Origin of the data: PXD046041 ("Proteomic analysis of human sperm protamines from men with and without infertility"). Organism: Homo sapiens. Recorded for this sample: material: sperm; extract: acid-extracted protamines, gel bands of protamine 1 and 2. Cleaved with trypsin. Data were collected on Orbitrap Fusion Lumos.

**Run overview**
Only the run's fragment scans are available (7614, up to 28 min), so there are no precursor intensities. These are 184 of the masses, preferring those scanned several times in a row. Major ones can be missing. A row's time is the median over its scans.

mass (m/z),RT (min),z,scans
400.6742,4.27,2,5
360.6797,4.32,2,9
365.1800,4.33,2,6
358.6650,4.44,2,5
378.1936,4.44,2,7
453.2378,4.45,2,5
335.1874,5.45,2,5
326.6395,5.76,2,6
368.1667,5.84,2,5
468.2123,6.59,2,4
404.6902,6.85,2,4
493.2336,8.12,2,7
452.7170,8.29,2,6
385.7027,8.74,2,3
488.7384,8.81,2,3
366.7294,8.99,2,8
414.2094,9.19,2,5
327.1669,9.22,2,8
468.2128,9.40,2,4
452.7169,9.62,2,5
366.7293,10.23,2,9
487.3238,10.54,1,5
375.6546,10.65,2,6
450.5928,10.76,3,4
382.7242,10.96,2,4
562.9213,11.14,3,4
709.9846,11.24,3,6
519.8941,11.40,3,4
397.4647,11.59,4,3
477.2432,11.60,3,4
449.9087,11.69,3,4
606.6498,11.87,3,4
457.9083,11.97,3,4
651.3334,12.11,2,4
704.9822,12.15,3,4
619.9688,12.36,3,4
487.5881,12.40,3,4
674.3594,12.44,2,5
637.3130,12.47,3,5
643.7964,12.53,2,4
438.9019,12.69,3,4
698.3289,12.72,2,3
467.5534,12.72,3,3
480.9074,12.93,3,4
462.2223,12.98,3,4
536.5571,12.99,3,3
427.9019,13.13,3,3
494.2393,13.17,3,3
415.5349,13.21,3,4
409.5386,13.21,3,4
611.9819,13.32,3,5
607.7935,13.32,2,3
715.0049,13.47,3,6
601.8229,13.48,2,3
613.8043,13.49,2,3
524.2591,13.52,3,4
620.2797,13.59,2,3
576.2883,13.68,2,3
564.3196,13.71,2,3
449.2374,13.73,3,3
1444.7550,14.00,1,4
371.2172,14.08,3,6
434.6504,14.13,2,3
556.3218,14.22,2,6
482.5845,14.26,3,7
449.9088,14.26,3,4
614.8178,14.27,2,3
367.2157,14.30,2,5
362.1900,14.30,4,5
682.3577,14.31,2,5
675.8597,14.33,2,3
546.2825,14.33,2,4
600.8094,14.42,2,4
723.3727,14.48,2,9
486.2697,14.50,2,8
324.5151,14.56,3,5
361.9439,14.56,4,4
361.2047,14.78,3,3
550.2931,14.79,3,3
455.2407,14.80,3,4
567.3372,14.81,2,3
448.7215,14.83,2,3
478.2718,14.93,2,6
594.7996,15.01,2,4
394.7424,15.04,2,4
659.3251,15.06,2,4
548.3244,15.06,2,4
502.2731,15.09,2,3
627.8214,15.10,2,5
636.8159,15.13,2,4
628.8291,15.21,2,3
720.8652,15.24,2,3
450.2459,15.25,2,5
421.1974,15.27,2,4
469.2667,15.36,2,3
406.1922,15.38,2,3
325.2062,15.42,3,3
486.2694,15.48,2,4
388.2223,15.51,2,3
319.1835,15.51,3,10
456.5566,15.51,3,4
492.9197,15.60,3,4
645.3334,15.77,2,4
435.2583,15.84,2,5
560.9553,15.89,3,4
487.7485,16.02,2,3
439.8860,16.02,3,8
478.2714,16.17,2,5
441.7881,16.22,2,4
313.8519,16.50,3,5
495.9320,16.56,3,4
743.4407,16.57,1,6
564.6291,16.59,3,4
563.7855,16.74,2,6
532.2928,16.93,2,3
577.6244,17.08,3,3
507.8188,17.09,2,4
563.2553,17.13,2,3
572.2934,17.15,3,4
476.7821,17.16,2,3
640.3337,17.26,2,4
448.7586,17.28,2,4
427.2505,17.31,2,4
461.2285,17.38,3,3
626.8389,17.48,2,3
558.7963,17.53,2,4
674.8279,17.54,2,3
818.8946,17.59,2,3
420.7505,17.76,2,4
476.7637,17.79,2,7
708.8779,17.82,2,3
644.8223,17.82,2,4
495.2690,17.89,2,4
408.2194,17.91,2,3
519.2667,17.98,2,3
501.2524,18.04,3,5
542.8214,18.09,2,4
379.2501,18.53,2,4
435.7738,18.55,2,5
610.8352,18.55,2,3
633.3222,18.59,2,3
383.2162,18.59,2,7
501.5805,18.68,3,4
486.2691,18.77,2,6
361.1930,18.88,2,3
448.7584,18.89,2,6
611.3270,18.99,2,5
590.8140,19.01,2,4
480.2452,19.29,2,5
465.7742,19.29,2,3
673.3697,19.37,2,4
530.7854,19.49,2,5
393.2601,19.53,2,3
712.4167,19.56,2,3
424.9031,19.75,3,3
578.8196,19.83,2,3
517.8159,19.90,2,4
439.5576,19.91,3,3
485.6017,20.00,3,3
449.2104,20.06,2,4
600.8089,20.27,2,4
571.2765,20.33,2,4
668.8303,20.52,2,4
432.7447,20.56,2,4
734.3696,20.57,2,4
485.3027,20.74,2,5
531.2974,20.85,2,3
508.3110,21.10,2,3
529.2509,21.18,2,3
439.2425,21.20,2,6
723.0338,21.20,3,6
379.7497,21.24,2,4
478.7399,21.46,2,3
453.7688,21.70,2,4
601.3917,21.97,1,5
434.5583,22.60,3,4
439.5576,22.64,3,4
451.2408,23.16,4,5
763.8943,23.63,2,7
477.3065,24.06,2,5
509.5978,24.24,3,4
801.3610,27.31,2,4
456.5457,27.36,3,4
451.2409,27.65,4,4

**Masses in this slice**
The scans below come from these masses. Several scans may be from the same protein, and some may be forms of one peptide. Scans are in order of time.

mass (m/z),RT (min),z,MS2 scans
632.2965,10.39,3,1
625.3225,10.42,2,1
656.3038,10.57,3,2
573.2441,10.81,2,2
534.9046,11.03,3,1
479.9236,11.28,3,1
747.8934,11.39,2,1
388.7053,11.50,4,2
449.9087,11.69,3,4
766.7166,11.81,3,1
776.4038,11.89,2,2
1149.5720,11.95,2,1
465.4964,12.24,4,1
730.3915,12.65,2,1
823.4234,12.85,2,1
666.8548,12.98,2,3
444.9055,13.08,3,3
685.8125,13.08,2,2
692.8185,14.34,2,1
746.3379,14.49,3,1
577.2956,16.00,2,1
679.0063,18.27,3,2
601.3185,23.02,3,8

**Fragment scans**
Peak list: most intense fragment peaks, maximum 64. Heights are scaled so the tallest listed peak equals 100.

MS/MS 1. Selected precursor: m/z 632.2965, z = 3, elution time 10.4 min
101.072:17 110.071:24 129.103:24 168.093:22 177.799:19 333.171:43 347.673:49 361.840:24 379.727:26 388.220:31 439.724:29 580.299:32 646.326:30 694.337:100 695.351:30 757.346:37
Peak assignments:
388.22 y4
646.33 y7
580.30 b5
694.34 b6
347.67 b6 2+
129.10 y1-H2O
757.35 y8-NH3
101.07 imm. Q
110.07 imm. H
Best candidate: HRGTQNPSQDQGNSPSGK
Confidence in the match: toss-up

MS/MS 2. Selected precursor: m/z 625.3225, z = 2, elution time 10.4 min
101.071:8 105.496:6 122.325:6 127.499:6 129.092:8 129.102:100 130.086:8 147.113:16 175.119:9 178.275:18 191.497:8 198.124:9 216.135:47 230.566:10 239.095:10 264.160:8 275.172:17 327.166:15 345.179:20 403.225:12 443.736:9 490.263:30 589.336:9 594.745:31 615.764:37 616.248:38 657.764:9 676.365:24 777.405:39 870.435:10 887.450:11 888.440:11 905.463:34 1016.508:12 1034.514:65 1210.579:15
Peak assignments:
147.11 y1
275.17 y2
403.23 y4
490.26 y5
589.34 y6
676.37 y7
777.41 y8
905.46 y9
1034.51 y10
216.14 b2
345.18 b3
129.10 y1-H2O
130.09 y1-NH3
887.45 y9-H2O
888.44 y9-NH3
1016.51 y10-H2O
198.12 b2-H2O
327.17 b3-H2O
101.07 imm. Q
Best candidate: SKEQTSVSGAQK
Confidence in the match: near certain

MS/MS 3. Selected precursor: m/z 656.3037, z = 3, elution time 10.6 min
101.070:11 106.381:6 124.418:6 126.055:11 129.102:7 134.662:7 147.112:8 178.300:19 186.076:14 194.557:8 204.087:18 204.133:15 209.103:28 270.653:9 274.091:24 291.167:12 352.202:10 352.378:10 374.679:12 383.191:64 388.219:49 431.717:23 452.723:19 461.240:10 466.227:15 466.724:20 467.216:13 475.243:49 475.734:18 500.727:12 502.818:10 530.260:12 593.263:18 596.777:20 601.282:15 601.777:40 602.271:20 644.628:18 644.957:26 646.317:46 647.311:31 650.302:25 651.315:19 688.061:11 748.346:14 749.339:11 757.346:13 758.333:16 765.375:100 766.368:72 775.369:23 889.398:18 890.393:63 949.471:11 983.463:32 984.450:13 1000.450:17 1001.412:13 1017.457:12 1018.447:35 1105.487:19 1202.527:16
Peak assignments:
147.11 y1
204.13 y2
291.17 y3
388.22 y4
475.24 y5
647.31 y7
775.37 y8
890.39 y9
1018.45 y10
1105.49 y11
1202.53 y12
601.78 y12 2+
209.10 b2
765.38 b7
383.19 b7 2+
431.72 b8 2+
949.47 b9
596.78 b11 2+
129.10 y1-H2O
757.35 y8-H2O
758.33 y8-NH3
1000.45 y10-H2O
1001.41 y10-NH3
500.73 y10-H2O 2+
593.26 y12-NH3 2+
748.35 b7-NH3
374.68 b7-NH3 2+
466.23 b9-H2O 2+
466.72 b9-NH3 2+
530.26 b10-H2O 2+
650.30 parent-H2O 3+
101.07 imm. Q
Best candidate: AHRGTQNPSQDQGN(deam)SPSGK
Confidence in the match: toss-up
Also possible: AHRGTQNPSQDQ(deam)GNSPSGK (toss-up)
The peaks do not settle the modification site.

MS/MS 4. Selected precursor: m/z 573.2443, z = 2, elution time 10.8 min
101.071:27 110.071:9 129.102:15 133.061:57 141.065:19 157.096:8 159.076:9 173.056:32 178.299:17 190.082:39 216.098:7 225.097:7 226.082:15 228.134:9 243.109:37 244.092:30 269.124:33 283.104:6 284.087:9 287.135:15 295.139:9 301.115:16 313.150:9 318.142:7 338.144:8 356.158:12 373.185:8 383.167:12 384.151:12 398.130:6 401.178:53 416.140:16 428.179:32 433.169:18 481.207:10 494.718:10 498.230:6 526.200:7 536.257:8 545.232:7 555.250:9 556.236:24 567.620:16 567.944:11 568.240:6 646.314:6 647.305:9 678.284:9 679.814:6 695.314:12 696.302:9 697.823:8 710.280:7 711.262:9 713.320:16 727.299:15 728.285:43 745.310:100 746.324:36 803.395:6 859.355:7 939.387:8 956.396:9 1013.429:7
Peak assignments:
133.06 y1
190.08 y2
318.14 y3
433.17 y4
745.31 y7
859.36 y8
159.08 b2
287.14 b3
401.18 b4
498.23 b5
713.32 b7
1013.43 b10
173.06 y2-NH3
301.12 y3-NH3
416.14 y4-NH3
727.30 y7-H2O
728.29 y7-NH3
141.07 b2-H2O
269.12 b3-H2O
383.17 b4-H2O
384.15 b4-NH3
481.21 b5-NH3
568.24 b6-NH3
695.31 b7-H2O
939.39 b9-NH3
373.19 a4
216.10 int(SQ)
243.11 int(QN)
244.09 int(QD)
295.14 int(PSQ-H2O)
313.15 int(PSQ)
428.18 int(PSQD)
556.24 int(PSQDQ)
101.07 imm. Q
Best candidate: GTQNPSQDQGN
Confidence in the match: near certain

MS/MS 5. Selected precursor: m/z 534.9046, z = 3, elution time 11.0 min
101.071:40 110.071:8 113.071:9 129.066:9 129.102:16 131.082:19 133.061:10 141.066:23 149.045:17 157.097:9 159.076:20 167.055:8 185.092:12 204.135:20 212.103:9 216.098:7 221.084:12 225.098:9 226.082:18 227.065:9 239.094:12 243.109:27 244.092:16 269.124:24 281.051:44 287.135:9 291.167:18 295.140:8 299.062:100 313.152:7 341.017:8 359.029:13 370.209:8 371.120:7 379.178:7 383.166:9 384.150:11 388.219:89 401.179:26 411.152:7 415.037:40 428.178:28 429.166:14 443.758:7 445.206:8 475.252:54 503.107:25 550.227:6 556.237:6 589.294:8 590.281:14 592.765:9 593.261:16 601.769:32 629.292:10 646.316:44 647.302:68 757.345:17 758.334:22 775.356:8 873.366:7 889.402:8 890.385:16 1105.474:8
Against scan 4, the neutral mass is about 457.22 Da heavier. Recurring here: scan 4's b2, b3 and b4. Shifted by that mass: scan 4's y1 to 590.28 (y6 here), y2 to 647.30 (y7 here), y3 to 775.36 (y8 here), y4 to 890.39 (y9 here).
Peak assignments:
204.14 y2
291.17 y3
388.22 y4
475.25 y5
590.28 y6
647.30 y7
775.36 y8
890.39 y9
1105.47 y11
601.77 y12 2+
159.08 b2
287.14 b3
401.18 b4
129.10 y1-H2O
370.21 y4-H2O
629.29 y7-H2O
757.35 y8-H2O
758.33 y8-NH3
379.18 y8-H2O 2+
873.37 y9-NH3
592.77 y12-H2O 2+
593.26 y12-NH3 2+
141.07 b2-H2O
269.12 b3-H2O
383.17 b4-H2O
384.15 b4-NH3
131.08 a2
157.10 int(PS-CO)
185.09 int(PS)
212.10 int(NP)
216.10 int(SQ)
243.11 int(QN)
244.09 int(QD)
295.14 int(PSQ-H2O)
313.15 int(PSQ)
428.18 int(PSQD)
556.24 int(PSQDQ)
101.07 imm. Q
Best candidate: GTQNPSQDQGN(deam)SPSGK
Confidence in the match: very likely
Also possible: GTQNPSQDQ(deam)GNSPSGK (long shot)
The peaks do not settle the modification site.

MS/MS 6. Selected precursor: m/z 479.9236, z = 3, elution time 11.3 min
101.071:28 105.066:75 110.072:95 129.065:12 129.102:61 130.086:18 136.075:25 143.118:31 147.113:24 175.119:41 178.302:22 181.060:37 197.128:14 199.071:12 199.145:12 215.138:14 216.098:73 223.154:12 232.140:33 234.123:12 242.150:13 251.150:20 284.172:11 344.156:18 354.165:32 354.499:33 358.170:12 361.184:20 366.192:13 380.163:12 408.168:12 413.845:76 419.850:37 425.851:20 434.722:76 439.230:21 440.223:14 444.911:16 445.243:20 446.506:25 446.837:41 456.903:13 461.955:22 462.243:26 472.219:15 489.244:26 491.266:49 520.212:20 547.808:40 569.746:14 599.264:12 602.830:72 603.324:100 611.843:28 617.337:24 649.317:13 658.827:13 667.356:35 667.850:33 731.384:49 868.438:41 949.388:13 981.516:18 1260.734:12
Peak assignments:
175.12 y1
232.14 y2
361.18 y3
489.24 y4
617.34 y5
731.38 y6
366.19 y6 2+
868.44 y7
434.72 y7 2+
981.52 y8
491.27 y8 2+
547.81 y9 2+
611.84 y10 2+
216.10 b2
344.16 b3
472.22 y4-NH3
602.83 y10-H2O 2+
603.32 y10-NH3 2+
667.36 y11-NH3 2+
199.07 b2-NH3
439.23 b4-H2O
223.15 int(LH-CO)
242.15 int(QL)
251.15 int(LH)
101.07 imm. Q
110.07 imm. H
Best candidate: SQQLLHNKQEGR
Confidence in the match: near certain

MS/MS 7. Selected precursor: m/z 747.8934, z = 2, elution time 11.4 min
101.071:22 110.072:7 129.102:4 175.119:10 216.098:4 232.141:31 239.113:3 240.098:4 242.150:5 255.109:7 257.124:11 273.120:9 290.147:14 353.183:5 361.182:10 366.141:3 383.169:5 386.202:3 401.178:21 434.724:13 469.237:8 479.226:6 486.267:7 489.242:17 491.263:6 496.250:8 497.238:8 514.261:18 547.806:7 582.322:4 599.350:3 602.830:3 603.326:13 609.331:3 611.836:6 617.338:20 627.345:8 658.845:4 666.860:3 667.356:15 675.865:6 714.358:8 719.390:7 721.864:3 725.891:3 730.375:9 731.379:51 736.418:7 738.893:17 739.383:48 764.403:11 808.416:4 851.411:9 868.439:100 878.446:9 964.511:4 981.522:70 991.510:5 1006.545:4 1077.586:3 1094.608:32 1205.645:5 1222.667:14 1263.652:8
Against scan 6, the neutral mass is about 57.02 Da heavier. The peaks in common include scan 6's y5, y6, y7, y7 2+, y8, y8 2+, y9 2+ and y10 2+. Shifted by that mass: scan 6's b2 to 273.12 (b3 here), b3 to 401.18 (b4 here).
Peak assignments:
175.12 y1
232.14 y2
361.18 y3
489.24 y4
617.34 y5
731.38 y6
868.44 y7
434.72 y7 2+
981.52 y8
491.26 y8 2+
1094.61 y9
547.81 y9 2+
1222.67 y10
611.84 y10 2+
675.87 y11 2+
273.12 b3
401.18 b4
514.26 b5
627.35 b6
764.40 b7
878.45 b8
1006.55 b9
1263.65 b11
714.36 y6-NH3
851.41 y7-NH3
1077.59 y9-NH3
1205.65 y10-NH3
602.83 y10-H2O 2+
603.33 y10-NH3 2+
666.86 y11-H2O 2+
667.36 y11-NH3 2+
255.11 b3-H2O
383.17 b4-H2O
496.25 b5-H2O
497.24 b5-NH3
609.33 b6-H2O
486.27 a5
599.35 a6
738.89 parent-H2O 2+
739.38 parent-NH3 2+
216.10 int(SQ)
242.15 int(QL)
257.12 int(QQ)
386.20 int(KQE)
101.07 imm. Q
110.07 imm. H
Best candidate: GSQQLLHNKQEGR
Confidence in the match: near certain

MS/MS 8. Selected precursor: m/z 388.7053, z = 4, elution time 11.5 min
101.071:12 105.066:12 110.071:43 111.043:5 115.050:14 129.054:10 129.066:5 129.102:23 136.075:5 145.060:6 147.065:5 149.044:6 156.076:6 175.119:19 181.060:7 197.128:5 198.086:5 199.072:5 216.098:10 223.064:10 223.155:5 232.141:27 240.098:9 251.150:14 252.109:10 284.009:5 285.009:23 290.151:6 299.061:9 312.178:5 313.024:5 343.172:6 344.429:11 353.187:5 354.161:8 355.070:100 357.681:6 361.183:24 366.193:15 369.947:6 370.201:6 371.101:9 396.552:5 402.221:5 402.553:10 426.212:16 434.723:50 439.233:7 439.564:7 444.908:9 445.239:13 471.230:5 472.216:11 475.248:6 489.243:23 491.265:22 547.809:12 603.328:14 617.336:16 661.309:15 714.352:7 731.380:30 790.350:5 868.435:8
Against scan 7, the neutral mass is about 57.02 Da heavier. Recurring here: that scan's y3, y4, y5, y6, y7, y7 2+, y8 2+ and y9 2+.
Peak assignments:
175.12 y1
232.14 y2
361.18 y3
489.24 y4
617.34 y5
731.38 y6
366.19 y6 2+
868.44 y7
434.72 y7 2+
290.15 y7 3+
491.27 y8 2+
547.81 y9 2+
115.05 b2
343.17 y3-H2O
471.23 y4-H2O
472.22 y4-NH3
714.35 y6-NH3
357.68 y6-NH3 2+
426.21 y7-NH3 2+
603.33 y10-NH3 2+
145.06 int(GS)
198.09 int(SQ-H2O)
216.10 int(SQ)
223.16 int(LH-CO)
251.15 int(LH)
252.11 int(HN)
101.07 imm. Q
110.07 imm. H
Best candidate: GGSQQLLHNKQEGR
Confidence in the match: near certain

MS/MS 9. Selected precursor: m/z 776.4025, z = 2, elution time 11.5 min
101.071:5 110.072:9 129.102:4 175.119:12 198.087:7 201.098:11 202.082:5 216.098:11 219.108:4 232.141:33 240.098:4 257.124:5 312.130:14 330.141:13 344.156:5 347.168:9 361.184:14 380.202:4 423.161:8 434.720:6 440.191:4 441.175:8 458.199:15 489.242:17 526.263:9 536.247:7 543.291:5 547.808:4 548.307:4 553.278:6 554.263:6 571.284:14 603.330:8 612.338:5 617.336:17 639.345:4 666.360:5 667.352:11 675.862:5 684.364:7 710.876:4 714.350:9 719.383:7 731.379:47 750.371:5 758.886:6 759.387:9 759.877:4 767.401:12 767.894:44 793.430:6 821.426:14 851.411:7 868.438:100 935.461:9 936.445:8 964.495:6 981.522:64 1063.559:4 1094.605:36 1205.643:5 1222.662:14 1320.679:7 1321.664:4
Same neutral mass as scan 8, at another charge and at about the same time. Shared peaks include scan 8's y2, y3, y4, y5, y6, y7, y7 2+ and y9 2+.
Peak assignments:
175.12 y1
232.14 y2
361.18 y3
489.24 y4
617.34 y5
731.38 y6
868.44 y7
434.72 y7 2+
981.52 y8
1094.61 y9
547.81 y9 2+
1222.66 y10
675.86 y11 2+
719.38 y12 2+
202.08 b3
330.14 b4
458.20 b5
571.28 b6
684.36 b7
821.43 b8
935.46 b9
1063.56 b10
1320.68 b12
344.16 y3-NH3
714.35 y6-NH3
851.41 y7-NH3
964.50 y8-NH3
1205.64 y10-NH3
603.33 y10-NH3 2+
710.88 y12-NH3 2+
312.13 b4-H2O
440.19 b5-H2O
441.18 b5-NH3
553.28 b6-H2O
554.26 b6-NH3
666.36 b7-H2O
543.29 a6
793.43 a8
767.40 parent-H2O 2+
767.89 parent-NH3 2+
198.09 int(SQ-H2O)
216.10 int(SQ)
257.12 int(QQ)
380.20 int(HNK)
101.07 imm. Q
110.07 imm. H
548.31 y9 2+ isotope
Best candidate: GGSQQLLHNKQEGR
Confidence in the match: near certain

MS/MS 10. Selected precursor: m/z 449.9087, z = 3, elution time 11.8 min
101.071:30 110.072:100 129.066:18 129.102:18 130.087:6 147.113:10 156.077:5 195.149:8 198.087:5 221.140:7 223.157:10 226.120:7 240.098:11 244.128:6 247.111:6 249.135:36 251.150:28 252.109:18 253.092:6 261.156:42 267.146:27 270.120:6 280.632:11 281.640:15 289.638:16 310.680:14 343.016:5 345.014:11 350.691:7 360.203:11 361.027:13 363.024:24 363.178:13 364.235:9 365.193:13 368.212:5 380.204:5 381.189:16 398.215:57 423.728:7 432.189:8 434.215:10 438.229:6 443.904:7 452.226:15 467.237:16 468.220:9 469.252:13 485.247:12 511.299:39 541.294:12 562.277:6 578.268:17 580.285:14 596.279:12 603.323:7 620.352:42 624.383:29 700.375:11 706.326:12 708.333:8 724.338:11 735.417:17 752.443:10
Peak assignments:
147.11 y1
261.16 y2
398.22 y3
511.30 y4
624.38 y5
752.44 y6
541.29 y10 2+
267.15 b2
381.19 b4
468.22 b5
596.28 b6
724.34 b7
129.10 y1-H2O
130.09 y1-NH3
244.13 y2-NH3
380.20 y3-H2O
735.42 y6-NH3
368.21 y6-NH3 2+
249.14 b2-H2O
363.18 b4-H2O
578.27 b6-H2O
289.64 b6-H2O 2+
706.33 b7-H2O
443.90 parent-H2O 3+
223.16 int(LH-CO)
251.15 int(LH)
252.11 int(HN)
364.24 int(LLH)
365.19 int(LHN)
101.07 imm. Q
110.07 imm. H
Best candidate: H(ox)LGGSQQLLHNK
Confidence in the match: likely

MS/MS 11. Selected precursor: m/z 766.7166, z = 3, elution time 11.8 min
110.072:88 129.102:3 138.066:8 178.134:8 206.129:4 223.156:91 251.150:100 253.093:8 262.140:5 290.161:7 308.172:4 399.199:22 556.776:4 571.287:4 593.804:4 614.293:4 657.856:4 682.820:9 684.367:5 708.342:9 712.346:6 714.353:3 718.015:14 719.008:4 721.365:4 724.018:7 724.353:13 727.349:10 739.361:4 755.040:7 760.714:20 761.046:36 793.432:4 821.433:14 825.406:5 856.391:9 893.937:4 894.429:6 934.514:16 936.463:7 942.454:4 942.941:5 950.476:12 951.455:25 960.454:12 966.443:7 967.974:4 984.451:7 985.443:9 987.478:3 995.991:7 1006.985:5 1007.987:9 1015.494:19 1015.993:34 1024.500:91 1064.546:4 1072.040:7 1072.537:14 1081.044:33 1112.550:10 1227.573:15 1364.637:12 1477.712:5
Peak assignments:
262.14 y2
399.20 y3
727.35 y6
856.39 y7
984.45 y8
1112.55 y9
556.78 y9 2+
1227.57 y10
614.29 y10 2+
1364.64 y11
682.82 y11 2+
1477.71 y12
739.36 y12 2+
995.99 y17 2+
1024.50 y18 2+
1081.04 y19 2+
251.15 b2
308.17 b3
708.34 b7
821.43 b8
934.51 b9
593.80 b11 2+
657.86 b12 2+
950.48 b17 2+
129.10 y1-H2O
966.44 y8-H2O
987.48 y17-NH3 2+
1015.49 y18-H2O 2+
1015.99 y18-NH3 2+
1072.04 y19-H2O 2+
1072.54 y19-NH3 2+
290.16 b3-H2O
223.16 a2
793.43 a8
760.71 parent-H2O 3+
761.05 parent-NH3 3+
253.09 int(HN(deam))
110.07 imm. H
Best candidate: HLGGSQQLLHN(deam)KQEGRDHDK
Confidence in the match: near certain

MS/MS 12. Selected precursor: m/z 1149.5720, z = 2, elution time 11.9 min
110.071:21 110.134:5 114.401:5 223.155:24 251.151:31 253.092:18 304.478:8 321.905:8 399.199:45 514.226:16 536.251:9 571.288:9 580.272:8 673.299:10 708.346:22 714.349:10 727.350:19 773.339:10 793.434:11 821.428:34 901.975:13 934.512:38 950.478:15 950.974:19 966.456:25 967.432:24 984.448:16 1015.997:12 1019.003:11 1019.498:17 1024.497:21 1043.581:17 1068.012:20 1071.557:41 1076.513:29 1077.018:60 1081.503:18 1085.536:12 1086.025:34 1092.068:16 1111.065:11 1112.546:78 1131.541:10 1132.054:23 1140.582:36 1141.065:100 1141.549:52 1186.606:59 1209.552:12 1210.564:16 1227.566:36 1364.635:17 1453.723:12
Same neutral mass as scan 11, at another charge and at about the same time. The peaks in common include that scan's b17 2+, y3, y6, y8, y9, y10, y11 and y18 2+.
Peak assignments:
399.20 y3
514.23 y4
727.35 y6
984.45 y8
1112.55 y9
1227.57 y10
1364.64 y11
1024.50 y18 2+
251.15 b2
708.35 b7
821.43 b8
934.51 b9
1071.56 b10
1186.61 b11
950.48 b17 2+
1019.00 b18 2+
1076.51 b19 2+
967.43 y8-NH3
1209.55 y10-H2O
1210.56 y10-NH3
1016.00 y18-NH3 2+
1068.01 b19-NH3 2+
223.16 a2
793.43 a8
1043.58 a10
1140.58 parent-H2O 2+
1141.07 parent-NH3 2+
253.09 int(HN(deam))
110.07 imm. H
950.97 b17 2+ isotope
1019.50 b18 2+ isotope
1077.02 b19 2+ isotope
Best candidate: HLGGSQQLLHN(deam)KQEGRDHDK
Confidence in the match: near certain

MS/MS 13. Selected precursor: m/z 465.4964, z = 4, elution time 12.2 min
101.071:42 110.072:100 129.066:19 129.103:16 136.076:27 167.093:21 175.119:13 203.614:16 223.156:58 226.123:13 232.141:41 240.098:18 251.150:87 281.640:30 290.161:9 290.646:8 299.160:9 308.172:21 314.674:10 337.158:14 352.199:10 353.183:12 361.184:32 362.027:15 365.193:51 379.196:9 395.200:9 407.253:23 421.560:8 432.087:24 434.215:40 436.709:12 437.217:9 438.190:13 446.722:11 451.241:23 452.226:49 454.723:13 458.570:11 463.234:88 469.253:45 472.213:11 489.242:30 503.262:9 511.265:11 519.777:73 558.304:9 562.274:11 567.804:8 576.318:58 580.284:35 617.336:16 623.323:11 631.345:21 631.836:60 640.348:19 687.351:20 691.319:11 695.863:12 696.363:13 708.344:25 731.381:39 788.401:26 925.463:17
Compared with scan 8, the neutral mass is about 307.16 Da heavier. Shared peaks include scan 8's y1, y2, y3, y4, y5 and y6. Shifted by that mass, divided by the ion's charge: that scan's y6 2+ to 519.78 (y8 2+ here).
Peak assignments:
175.12 y1
232.14 y2
361.18 y3
489.24 y4
617.34 y5
731.38 y6
925.46 y7
463.23 y7 2+
519.78 y8 2+
576.32 y9 2+
640.35 y10 2+
251.15 b2
308.17 b3
365.19 b4
452.23 b5
580.28 b6
290.65 b6 2+
708.34 b7
472.21 y4-NH3
454.72 y7-NH3 2+
511.27 y8-NH3 2+
567.80 y9-NH3 2+
631.35 y10-H2O 2+
631.84 y10-NH3 2+
695.86 y11-NH3 2+
290.16 b3-H2O
434.22 b5-H2O
562.27 b6-H2O
281.64 b6-H2O 2+
691.32 b7-NH3
223.16 a2
101.07 imm. Q
110.07 imm. H
696.36 y11-NH3 2+ isotope
Best candidate: HLGGSQQLLH(cam)NKQEGR
Confidence in the match: likely

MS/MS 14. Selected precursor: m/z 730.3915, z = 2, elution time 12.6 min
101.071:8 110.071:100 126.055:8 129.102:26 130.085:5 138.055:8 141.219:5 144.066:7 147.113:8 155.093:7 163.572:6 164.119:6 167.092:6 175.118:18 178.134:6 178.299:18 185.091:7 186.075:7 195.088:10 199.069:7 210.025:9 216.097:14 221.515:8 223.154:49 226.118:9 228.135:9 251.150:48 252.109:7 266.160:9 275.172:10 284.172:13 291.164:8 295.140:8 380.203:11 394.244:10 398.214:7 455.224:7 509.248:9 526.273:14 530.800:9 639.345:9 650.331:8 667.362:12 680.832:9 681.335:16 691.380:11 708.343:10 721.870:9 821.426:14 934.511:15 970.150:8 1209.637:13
Relative to scan 11, the neutral mass is about 838.36 Da lighter. Shared peaks include scan 11's b2, b7, b8 and b9. Moved by the same mass: that scan's y11 to 526.27 (y4 here).
Peak assignments:
275.17 y2
526.27 y4
1209.64 y11
251.15 b2
708.34 b7
821.43 b8
934.51 b9
509.25 y4-NH3
223.15 a2
216.10 int(SQ)
228.14 int(LGG)
252.11 int(HN)
380.20 int(HNK)
101.07 imm. Q
110.07 imm. H
Best candidate: HLGGSQQLLHNKQ
Confidence in the match: likely

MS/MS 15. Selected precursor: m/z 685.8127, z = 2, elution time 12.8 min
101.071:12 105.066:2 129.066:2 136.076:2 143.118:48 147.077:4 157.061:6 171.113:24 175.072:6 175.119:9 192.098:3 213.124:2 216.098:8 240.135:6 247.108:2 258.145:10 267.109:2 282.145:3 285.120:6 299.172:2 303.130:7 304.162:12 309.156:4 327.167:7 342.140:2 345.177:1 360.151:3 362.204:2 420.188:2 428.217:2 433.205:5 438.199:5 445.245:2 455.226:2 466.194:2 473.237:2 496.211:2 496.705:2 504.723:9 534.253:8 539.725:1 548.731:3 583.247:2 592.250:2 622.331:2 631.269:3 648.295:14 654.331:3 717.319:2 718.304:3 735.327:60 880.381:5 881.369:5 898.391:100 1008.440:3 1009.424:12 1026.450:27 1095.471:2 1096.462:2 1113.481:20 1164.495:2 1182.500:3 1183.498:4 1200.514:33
Peak assignments:
175.12 y1
304.16 y2
433.21 y3
534.25 y4
648.30 y5
735.33 y6
898.39 y7
1026.45 y8
1113.48 y9
1200.51 y10
171.11 b2
258.15 b3
345.18 b4
473.24 b5
631.27 y5-NH3
717.32 y6-H2O
718.30 y6-NH3
880.38 y7-H2O
881.37 y7-NH3
1008.44 y8-H2O
1009.42 y8-NH3
504.72 y8-H2O 2+
1095.47 y9-H2O
1096.46 y9-NH3
548.73 y9-NH3 2+
1182.50 y10-H2O
1183.50 y10-NH3
592.25 y10-NH3 2+
240.14 b3-H2O
327.17 b4-H2O
455.23 b5-H2O
143.12 a2
445.25 a5
147.08 int(SS-CO)
157.06 int(SS-H2O)
175.07 int(SS)
216.10 int(SQ)
285.12 int(SSQ-H2O)
303.13 int(SSQ)
466.19 int(SSQY)
101.07 imm. Q
136.08 imm. Y
Best candidate: GISSQYSNTEER
Confidence in the match: near certain

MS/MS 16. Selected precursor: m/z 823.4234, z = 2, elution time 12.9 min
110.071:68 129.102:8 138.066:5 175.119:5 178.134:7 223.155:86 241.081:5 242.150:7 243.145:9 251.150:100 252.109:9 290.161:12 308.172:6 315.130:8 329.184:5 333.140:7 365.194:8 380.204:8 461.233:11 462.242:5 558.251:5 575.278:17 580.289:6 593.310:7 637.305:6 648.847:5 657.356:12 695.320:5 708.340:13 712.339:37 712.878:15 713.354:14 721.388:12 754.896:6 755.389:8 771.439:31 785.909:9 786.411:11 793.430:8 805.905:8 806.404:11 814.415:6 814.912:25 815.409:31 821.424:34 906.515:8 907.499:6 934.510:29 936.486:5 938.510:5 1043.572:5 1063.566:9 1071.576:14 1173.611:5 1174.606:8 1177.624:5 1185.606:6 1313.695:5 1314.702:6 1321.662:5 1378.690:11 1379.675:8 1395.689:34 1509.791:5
Against scan 11, this peptide measures about 652.30 Da lighter. Recurring here: scan 11's b2, b3, b7, b8 and b9. Shifted by that mass, divided by the ion's charge: that scan's y10 to 575.28 (y5 here), y11 to 712.34 (y6 here), y19 2+ to 754.90 (y14 2+ here).
Peak assignments:
333.14 y3
461.23 y4
575.28 y5
712.34 y6
938.51 y8
1395.69 y13
754.90 y14 2+
251.15 b2
308.17 b3
365.19 b4
580.29 b6
708.34 b7
821.42 b8
934.51 b9
1071.58 b10
1185.61 b11
593.31 b11 2+
1313.70 b12
657.36 b12 2+
721.39 b13 2+
785.91 b14 2+
315.13 y3-H2O
558.25 y5-NH3
695.32 y6-NH3
1321.66 y12-NH3
1378.69 y13-NH3
290.16 b3-H2O
648.85 b12-NH3 2+
712.88 b13-NH3 2+
223.16 a2
793.43 a8
906.52 a9
1043.57 a10
814.42 parent-H2O 2+
814.91 parent-NH3 2+
242.15 int(QL)
243.15 int(NK)
252.11 int(HN)
380.20 int(HNK)
110.07 imm. H
786.41 b14 2+ isotope
815.41 parent-NH3 2+ isotope
1314.70 b12 isotope
Best candidate: HLGGSQQLLHNKQEG
Confidence in the match: near certain

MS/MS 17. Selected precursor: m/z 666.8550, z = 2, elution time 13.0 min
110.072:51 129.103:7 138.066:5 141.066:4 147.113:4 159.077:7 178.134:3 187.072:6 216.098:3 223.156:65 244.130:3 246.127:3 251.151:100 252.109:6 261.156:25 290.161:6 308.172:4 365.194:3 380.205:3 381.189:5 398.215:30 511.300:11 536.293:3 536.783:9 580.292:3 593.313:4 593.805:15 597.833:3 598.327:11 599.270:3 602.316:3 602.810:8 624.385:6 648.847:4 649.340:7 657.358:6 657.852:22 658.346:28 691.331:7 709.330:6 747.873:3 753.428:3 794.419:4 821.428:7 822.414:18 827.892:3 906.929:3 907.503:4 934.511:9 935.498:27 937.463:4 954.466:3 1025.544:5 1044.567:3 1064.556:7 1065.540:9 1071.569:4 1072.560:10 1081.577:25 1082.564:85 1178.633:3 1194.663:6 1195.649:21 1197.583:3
Against scan 11, the neutral mass is about 965.43 Da lighter. The peaks in common include scan 11's b2, b3 and b11 2+. Moved by the same mass, divided by the ion's charge: scan 11's y9 to 147.11 (y1 here), y19 2+ to 598.33 (y11 2+ here).
Peak assignments:
147.11 y1
261.16 y2
398.22 y3
511.30 y4
624.39 y5
753.43 y6
1025.54 y9
1082.56 y10
1195.65 y11
598.33 y11 2+
251.15 b2
308.17 b3
365.19 b4
580.29 b6
709.33 b7
822.41 b8
935.50 b9
1072.56 b10
536.78 b10 2+
593.81 b11 2+
129.10 y1-H2O
244.13 y2-NH3
380.21 y3-H2O
381.19 y3-NH3
1064.56 y10-H2O
1065.54 y10-NH3
1178.63 y11-NH3
290.16 b3-H2O
223.16 a2
794.42 a8
907.50 a9
1044.57 a10
657.85 parent-H2O 2+
658.35 parent-NH3 2+
216.10 int(SQ)
252.11 int(HN)
110.07 imm. H
Best candidate: HLGGSQQ(deam)LLHNK
Confidence in the match: near certain

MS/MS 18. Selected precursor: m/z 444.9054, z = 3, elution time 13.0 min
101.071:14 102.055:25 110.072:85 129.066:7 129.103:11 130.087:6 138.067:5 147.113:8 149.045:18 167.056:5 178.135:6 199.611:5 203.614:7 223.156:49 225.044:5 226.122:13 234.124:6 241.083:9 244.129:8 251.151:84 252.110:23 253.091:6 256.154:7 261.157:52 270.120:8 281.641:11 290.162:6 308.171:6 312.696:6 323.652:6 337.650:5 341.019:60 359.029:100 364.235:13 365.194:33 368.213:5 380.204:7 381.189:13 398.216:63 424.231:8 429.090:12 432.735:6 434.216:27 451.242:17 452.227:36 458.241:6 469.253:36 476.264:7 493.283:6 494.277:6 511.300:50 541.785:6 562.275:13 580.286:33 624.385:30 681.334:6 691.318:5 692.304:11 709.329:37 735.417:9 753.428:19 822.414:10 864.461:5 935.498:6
Same neutral mass as scan 17, in a different charge state and at about the same time. Recurring here: scan 17's b8, b9, y1, y2, y3, y4, y5 and y6.
Peak assignments:
147.11 y1
261.16 y2
398.22 y3
199.61 y3 2+
511.30 y4
256.15 y4 2+
624.39 y5
312.70 y5 2+
753.43 y6
541.79 y10 2+
251.15 b2
308.17 b3
365.19 b4
452.23 b5
580.29 b6
709.33 b7
822.41 b8
935.50 b9
129.10 y1-H2O
130.09 y1-NH3
244.13 y2-NH3
380.20 y3-H2O
381.19 y3-NH3
494.28 y4-NH3
864.46 y7-NH3
432.74 y7-NH3 2+
290.16 b3-H2O
434.22 b5-H2O
562.28 b6-H2O
281.64 b6-H2O 2+
691.32 b7-H2O
692.30 b7-NH3
223.16 a2
424.23 a5
681.33 a7
252.11 int(HN)
364.24 int(LLH)
101.07 imm. Q
110.07 imm. H
Best candidate: HLGGSQQ(deam)LLHNK
Confidence in the match: near certain

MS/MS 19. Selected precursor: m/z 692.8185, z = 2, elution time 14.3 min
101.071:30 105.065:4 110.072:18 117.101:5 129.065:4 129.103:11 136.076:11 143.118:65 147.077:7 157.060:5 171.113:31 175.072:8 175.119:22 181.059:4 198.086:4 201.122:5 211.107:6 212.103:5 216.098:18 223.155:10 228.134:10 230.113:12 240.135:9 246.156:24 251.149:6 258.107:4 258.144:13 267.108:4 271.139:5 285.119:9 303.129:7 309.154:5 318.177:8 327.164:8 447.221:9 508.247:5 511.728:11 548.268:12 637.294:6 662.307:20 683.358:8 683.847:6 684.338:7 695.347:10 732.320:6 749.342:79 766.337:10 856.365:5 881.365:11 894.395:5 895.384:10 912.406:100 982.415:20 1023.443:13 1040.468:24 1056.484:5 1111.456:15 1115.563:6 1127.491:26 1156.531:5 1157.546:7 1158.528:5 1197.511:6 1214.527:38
Relative to scan 15, this peptide measures about 14.01 Da heavier. Recurring here: scan 15's b2, b3 and y1. Moved by the same mass: scan 15's y2 to 318.18, y3 to 447.22, y4 to 548.27, y5 to 662.31, y6 to 749.34.
Peak assignments:
175.12 y1
318.18 y2
447.22 y3
548.27 y4
662.31 y5
749.34 y6
912.41 y7
1040.47 y8
1127.49 y9
1214.53 y10
171.11 b2
258.14 b3
732.32 y6-NH3
894.40 y7-H2O
895.38 y7-NH3
1023.44 y8-NH3
511.73 y8-H2O 2+
1197.51 y10-NH3
240.14 b3-H2O
327.16 b4-H2O
143.12 a2
147.08 int(SS-CO)
157.06 int(SS-H2O)
175.07 int(SS)
198.09 int(SQ-H2O)
201.12 int(IS)
216.10 int(SQ)
285.12 int(SSQ-H2O)
303.13 int(SSQ)
101.07 imm. Q
136.08 imm. Y
Best candidate: GISSQYSNTEE(me)R
Confidence in the match: very likely
Also possible: GISSQYSNTE(me)ER (long shot)
The peaks do not settle the modification site.

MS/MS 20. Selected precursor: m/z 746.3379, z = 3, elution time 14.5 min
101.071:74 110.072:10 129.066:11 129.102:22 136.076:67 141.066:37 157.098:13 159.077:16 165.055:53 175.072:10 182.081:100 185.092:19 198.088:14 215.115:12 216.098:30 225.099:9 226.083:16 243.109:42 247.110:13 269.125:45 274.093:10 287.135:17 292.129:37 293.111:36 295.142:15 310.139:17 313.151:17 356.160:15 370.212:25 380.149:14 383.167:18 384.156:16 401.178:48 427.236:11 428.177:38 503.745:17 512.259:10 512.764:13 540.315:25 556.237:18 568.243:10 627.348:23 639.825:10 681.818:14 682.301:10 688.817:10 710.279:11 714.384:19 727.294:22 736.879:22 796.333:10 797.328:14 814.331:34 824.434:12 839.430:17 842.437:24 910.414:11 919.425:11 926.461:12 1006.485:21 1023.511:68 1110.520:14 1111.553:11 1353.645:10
Compared with scan 4, the neutral mass is about 1091.52 Da heavier. Recurring here: that scan's b2, b3 and b4.
Peak assignments:
182.08 y1
310.14 y2
839.43 y8
926.46 y9
1023.51 y10
512.26 y10 2+
159.08 b2
287.14 b3
401.18 b4
292.13 y2-H2O
293.11 y2-NH3
380.15 y3-NH3
1006.49 y10-NH3
503.75 y10-NH3 2+
910.41 y18-NH3 2+
141.07 b2-H2O
269.13 b3-H2O
383.17 b4-H2O
384.16 b4-NH3
157.10 int(PS-CO)
175.07 int(SS)
185.09 int(PS)
198.09 int(SQ-H2O)
215.12 int(QN-CO)
216.10 int(SQ)
243.11 int(QN)
295.14 int(PSQ-H2O)
313.15 int(PSQ)
370.21 int(PSGK)
428.18 int(PSQD)
540.32 int(PSGKGI)
556.24 int(PSQDQ)
101.07 imm. Q
136.08 imm. Y
Best candidate: GTQNPSQDQGNSPSGKGISSQY
Confidence in the match: very likely

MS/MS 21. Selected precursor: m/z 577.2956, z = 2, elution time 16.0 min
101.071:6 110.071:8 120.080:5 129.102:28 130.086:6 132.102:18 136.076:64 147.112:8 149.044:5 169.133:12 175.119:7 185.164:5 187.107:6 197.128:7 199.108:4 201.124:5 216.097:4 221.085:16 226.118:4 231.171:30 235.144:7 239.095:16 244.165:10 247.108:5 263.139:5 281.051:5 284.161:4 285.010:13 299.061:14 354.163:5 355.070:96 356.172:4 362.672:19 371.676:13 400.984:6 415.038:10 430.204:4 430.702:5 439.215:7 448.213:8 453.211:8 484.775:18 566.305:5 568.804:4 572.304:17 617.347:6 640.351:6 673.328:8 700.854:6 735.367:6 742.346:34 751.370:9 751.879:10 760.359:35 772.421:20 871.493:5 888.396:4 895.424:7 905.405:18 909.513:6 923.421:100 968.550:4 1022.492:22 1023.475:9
Peak assignments:
132.10 y1
231.17 y2
673.33 b7
760.36 b8
923.42 b9
1022.49 b10
742.35 b8-H2O
371.68 b8-H2O 2+
905.41 b9-H2O
453.21 b9-H2O 2+
895.42 a9
216.10 int(SQ)
235.14 int(YV-CO)
263.14 int(YV)
101.07 imm. Q
136.08 imm. Y
Best candidate: KQGGSQSSYVL
Confidence in the match: likely

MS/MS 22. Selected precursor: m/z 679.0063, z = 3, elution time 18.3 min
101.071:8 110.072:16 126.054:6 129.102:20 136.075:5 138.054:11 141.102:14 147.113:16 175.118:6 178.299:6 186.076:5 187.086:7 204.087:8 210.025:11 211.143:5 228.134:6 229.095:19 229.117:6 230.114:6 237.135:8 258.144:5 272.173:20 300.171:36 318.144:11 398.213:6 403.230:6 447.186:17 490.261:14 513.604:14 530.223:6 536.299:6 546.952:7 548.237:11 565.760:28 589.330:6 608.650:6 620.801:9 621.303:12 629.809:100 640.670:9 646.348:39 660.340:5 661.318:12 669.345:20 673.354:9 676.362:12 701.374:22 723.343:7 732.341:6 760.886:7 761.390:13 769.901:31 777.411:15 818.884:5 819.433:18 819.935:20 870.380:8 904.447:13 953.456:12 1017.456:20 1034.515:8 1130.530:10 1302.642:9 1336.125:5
Compared with scan 2, the neutral mass is about 785.37 Da heavier. Shared peaks include scan 2's y1, y4, y5, y6, y7, y8 and y10. Moved by the same mass: that scan's b3 to 1130.53 (b9 here).
Peak assignments:
147.11 y1
403.23 y4
490.26 y5
589.33 y6
676.36 y7
777.41 y8
1034.52 y10
818.88 y15 2+
300.17 b2
536.30 b4
1130.53 b9
629.81 b10 2+
129.10 y1-H2O
258.14 y2-NH3
701.37 y14-H3PO4 2+
769.90 y15-H3PO4 2+
819.43 y16-H3PO4 2+
620.80 b10-H2O 2+
272.17 a2
646.35 parent-H3PO4 3+
230.11 int(QT)
237.14 int(VH)
101.07 imm. Q
110.07 imm. H
621.30 b10-H2O 2+ isotope
819.94 y16-H3PO4 2+ isotope
Best candidate: LWVHGLS(ph)KEQTSVSGAQK
Confidence in the match: very likely

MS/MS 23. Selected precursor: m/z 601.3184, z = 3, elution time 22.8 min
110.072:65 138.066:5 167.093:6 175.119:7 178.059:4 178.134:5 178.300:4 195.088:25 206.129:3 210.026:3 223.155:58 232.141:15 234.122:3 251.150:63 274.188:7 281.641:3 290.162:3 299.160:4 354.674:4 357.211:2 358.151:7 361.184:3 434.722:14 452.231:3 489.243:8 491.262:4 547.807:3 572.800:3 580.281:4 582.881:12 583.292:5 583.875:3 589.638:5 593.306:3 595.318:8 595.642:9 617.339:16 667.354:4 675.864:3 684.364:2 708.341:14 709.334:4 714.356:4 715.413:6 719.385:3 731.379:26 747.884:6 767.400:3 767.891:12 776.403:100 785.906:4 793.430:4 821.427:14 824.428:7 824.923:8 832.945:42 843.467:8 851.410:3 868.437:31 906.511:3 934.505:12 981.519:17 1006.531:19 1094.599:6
Against scan 16, the neutral mass is about 156.10 Da heavier. The peaks in common include scan 16's b2, b6, b7, b8, b9, b11 2+ and b14 2+. Shifted by that mass: that scan's y3 to 489.24 (y4 here), y4 to 617.34 (y5 here), y5 to 731.38 (y6 here), y6 to 868.44 (y7 here), y8 to 1094.60 (y9 here).
Peak assignments:
175.12 y1
232.14 y2
361.18 y3
489.24 y4
617.34 y5
731.38 y6
868.44 y7
434.72 y7 2+
981.52 y8
491.26 y8 2+
1094.60 y9
547.81 y9 2+
675.86 y11 2+
719.39 y12 2+
747.88 y13 2+
776.40 y14 2+
832.95 y15 2+
251.15 b2
452.23 b5
580.28 b6
708.34 b7
354.67 b7 2+
821.43 b8
934.51 b9
593.31 b11 2+
785.91 b14 2+
714.36 y6-NH3
851.41 y7-NH3
667.35 y11-NH3 2+
767.40 y14-H2O 2+
767.89 y14-NH3 2+
824.43 y15-NH3 2+
290.16 b3-H2O
281.64 b6-H2O 2+
223.16 a2
793.43 a8
906.51 a9
595.32 parent-H2O 3+
595.64 parent-NH3 3+
110.07 imm. H
824.92 y15-NH3 2+ isotope
Best candidate: HLGGSQQLLHNKQEGR
Confidence in the match: near certain

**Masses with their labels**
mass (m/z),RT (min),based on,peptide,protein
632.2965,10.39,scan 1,HRGTQNPSQDQGNSPSGK (uncertain),"SEMG1, if the peptide is right"
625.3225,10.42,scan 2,SKEQTSVSGAQK,SEMG1
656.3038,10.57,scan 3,AHRGTQNPSQDQGN(deam)SPSGK (site uncertain),SEMG1
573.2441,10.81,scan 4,GTQNPSQDQGN,SEMG1 (or a close relative)
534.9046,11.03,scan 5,GTQNPSQDQGN(deam)SPSGK (site uncertain),SEMG1 (or a close relative)
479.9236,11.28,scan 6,SQQLLHNKQEGR,SEMG1
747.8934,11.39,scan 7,GSQQLLHNKQEGR,SEMG1
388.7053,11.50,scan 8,GGSQQLLHNKQEGR,SEMG1
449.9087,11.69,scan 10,H(ox)LGGSQQLLHNK (uncertain),"SEMG1, if the peptide is right"
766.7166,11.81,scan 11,HLGGSQQLLHN(deam)KQEGRDHDK,SEMG1
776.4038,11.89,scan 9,GGSQQLLHNKQEGR,SEMG1
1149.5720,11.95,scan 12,HLGGSQQLLHN(deam)KQEGRDHDK,SEMG1
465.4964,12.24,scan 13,HLGGSQQLLH(cam)NKQEGR (uncertain),"SEMG1, if the peptide is right"
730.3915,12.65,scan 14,HLGGSQQLLHNKQ (uncertain),"SEMG1, if the peptide is right"
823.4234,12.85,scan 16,HLGGSQQLLHNKQEG,SEMG1
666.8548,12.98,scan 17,HLGGSQQ(deam)LLHNK,SEMG1
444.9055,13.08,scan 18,HLGGSQQ(deam)LLHNK,SEMG1
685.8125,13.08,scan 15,GISSQYSNTEER,SEMG1
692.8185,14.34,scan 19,GISSQYSNTEE(me)R (site uncertain),SEMG1
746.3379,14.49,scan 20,GTQNPSQDQGNSPSGKGISSQY,SEMG1
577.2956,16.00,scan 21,KQGGSQSSYVL (uncertain),"SEMG1, if the peptide is right"
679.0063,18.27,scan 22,LWVHGLS(ph)KEQTSVSGAQK,SEMG1
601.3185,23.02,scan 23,HLGGSQQLLHNKQEGR,SEMG1

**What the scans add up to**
- Scans 2, 3, 4, 5, 6, 7, 8, 9, 11, 12, 15, 16, 17, 18, 19, 20, 22 and 23: 14 peptides of Semenogelin-1 (SEMG1, P04279). These scans cover residues 99-118 and 135-183 of its 462 residues. 2 of the peptides could also come from a close relative. Scans 1, 10, 13, 14 and 21 may belong here too.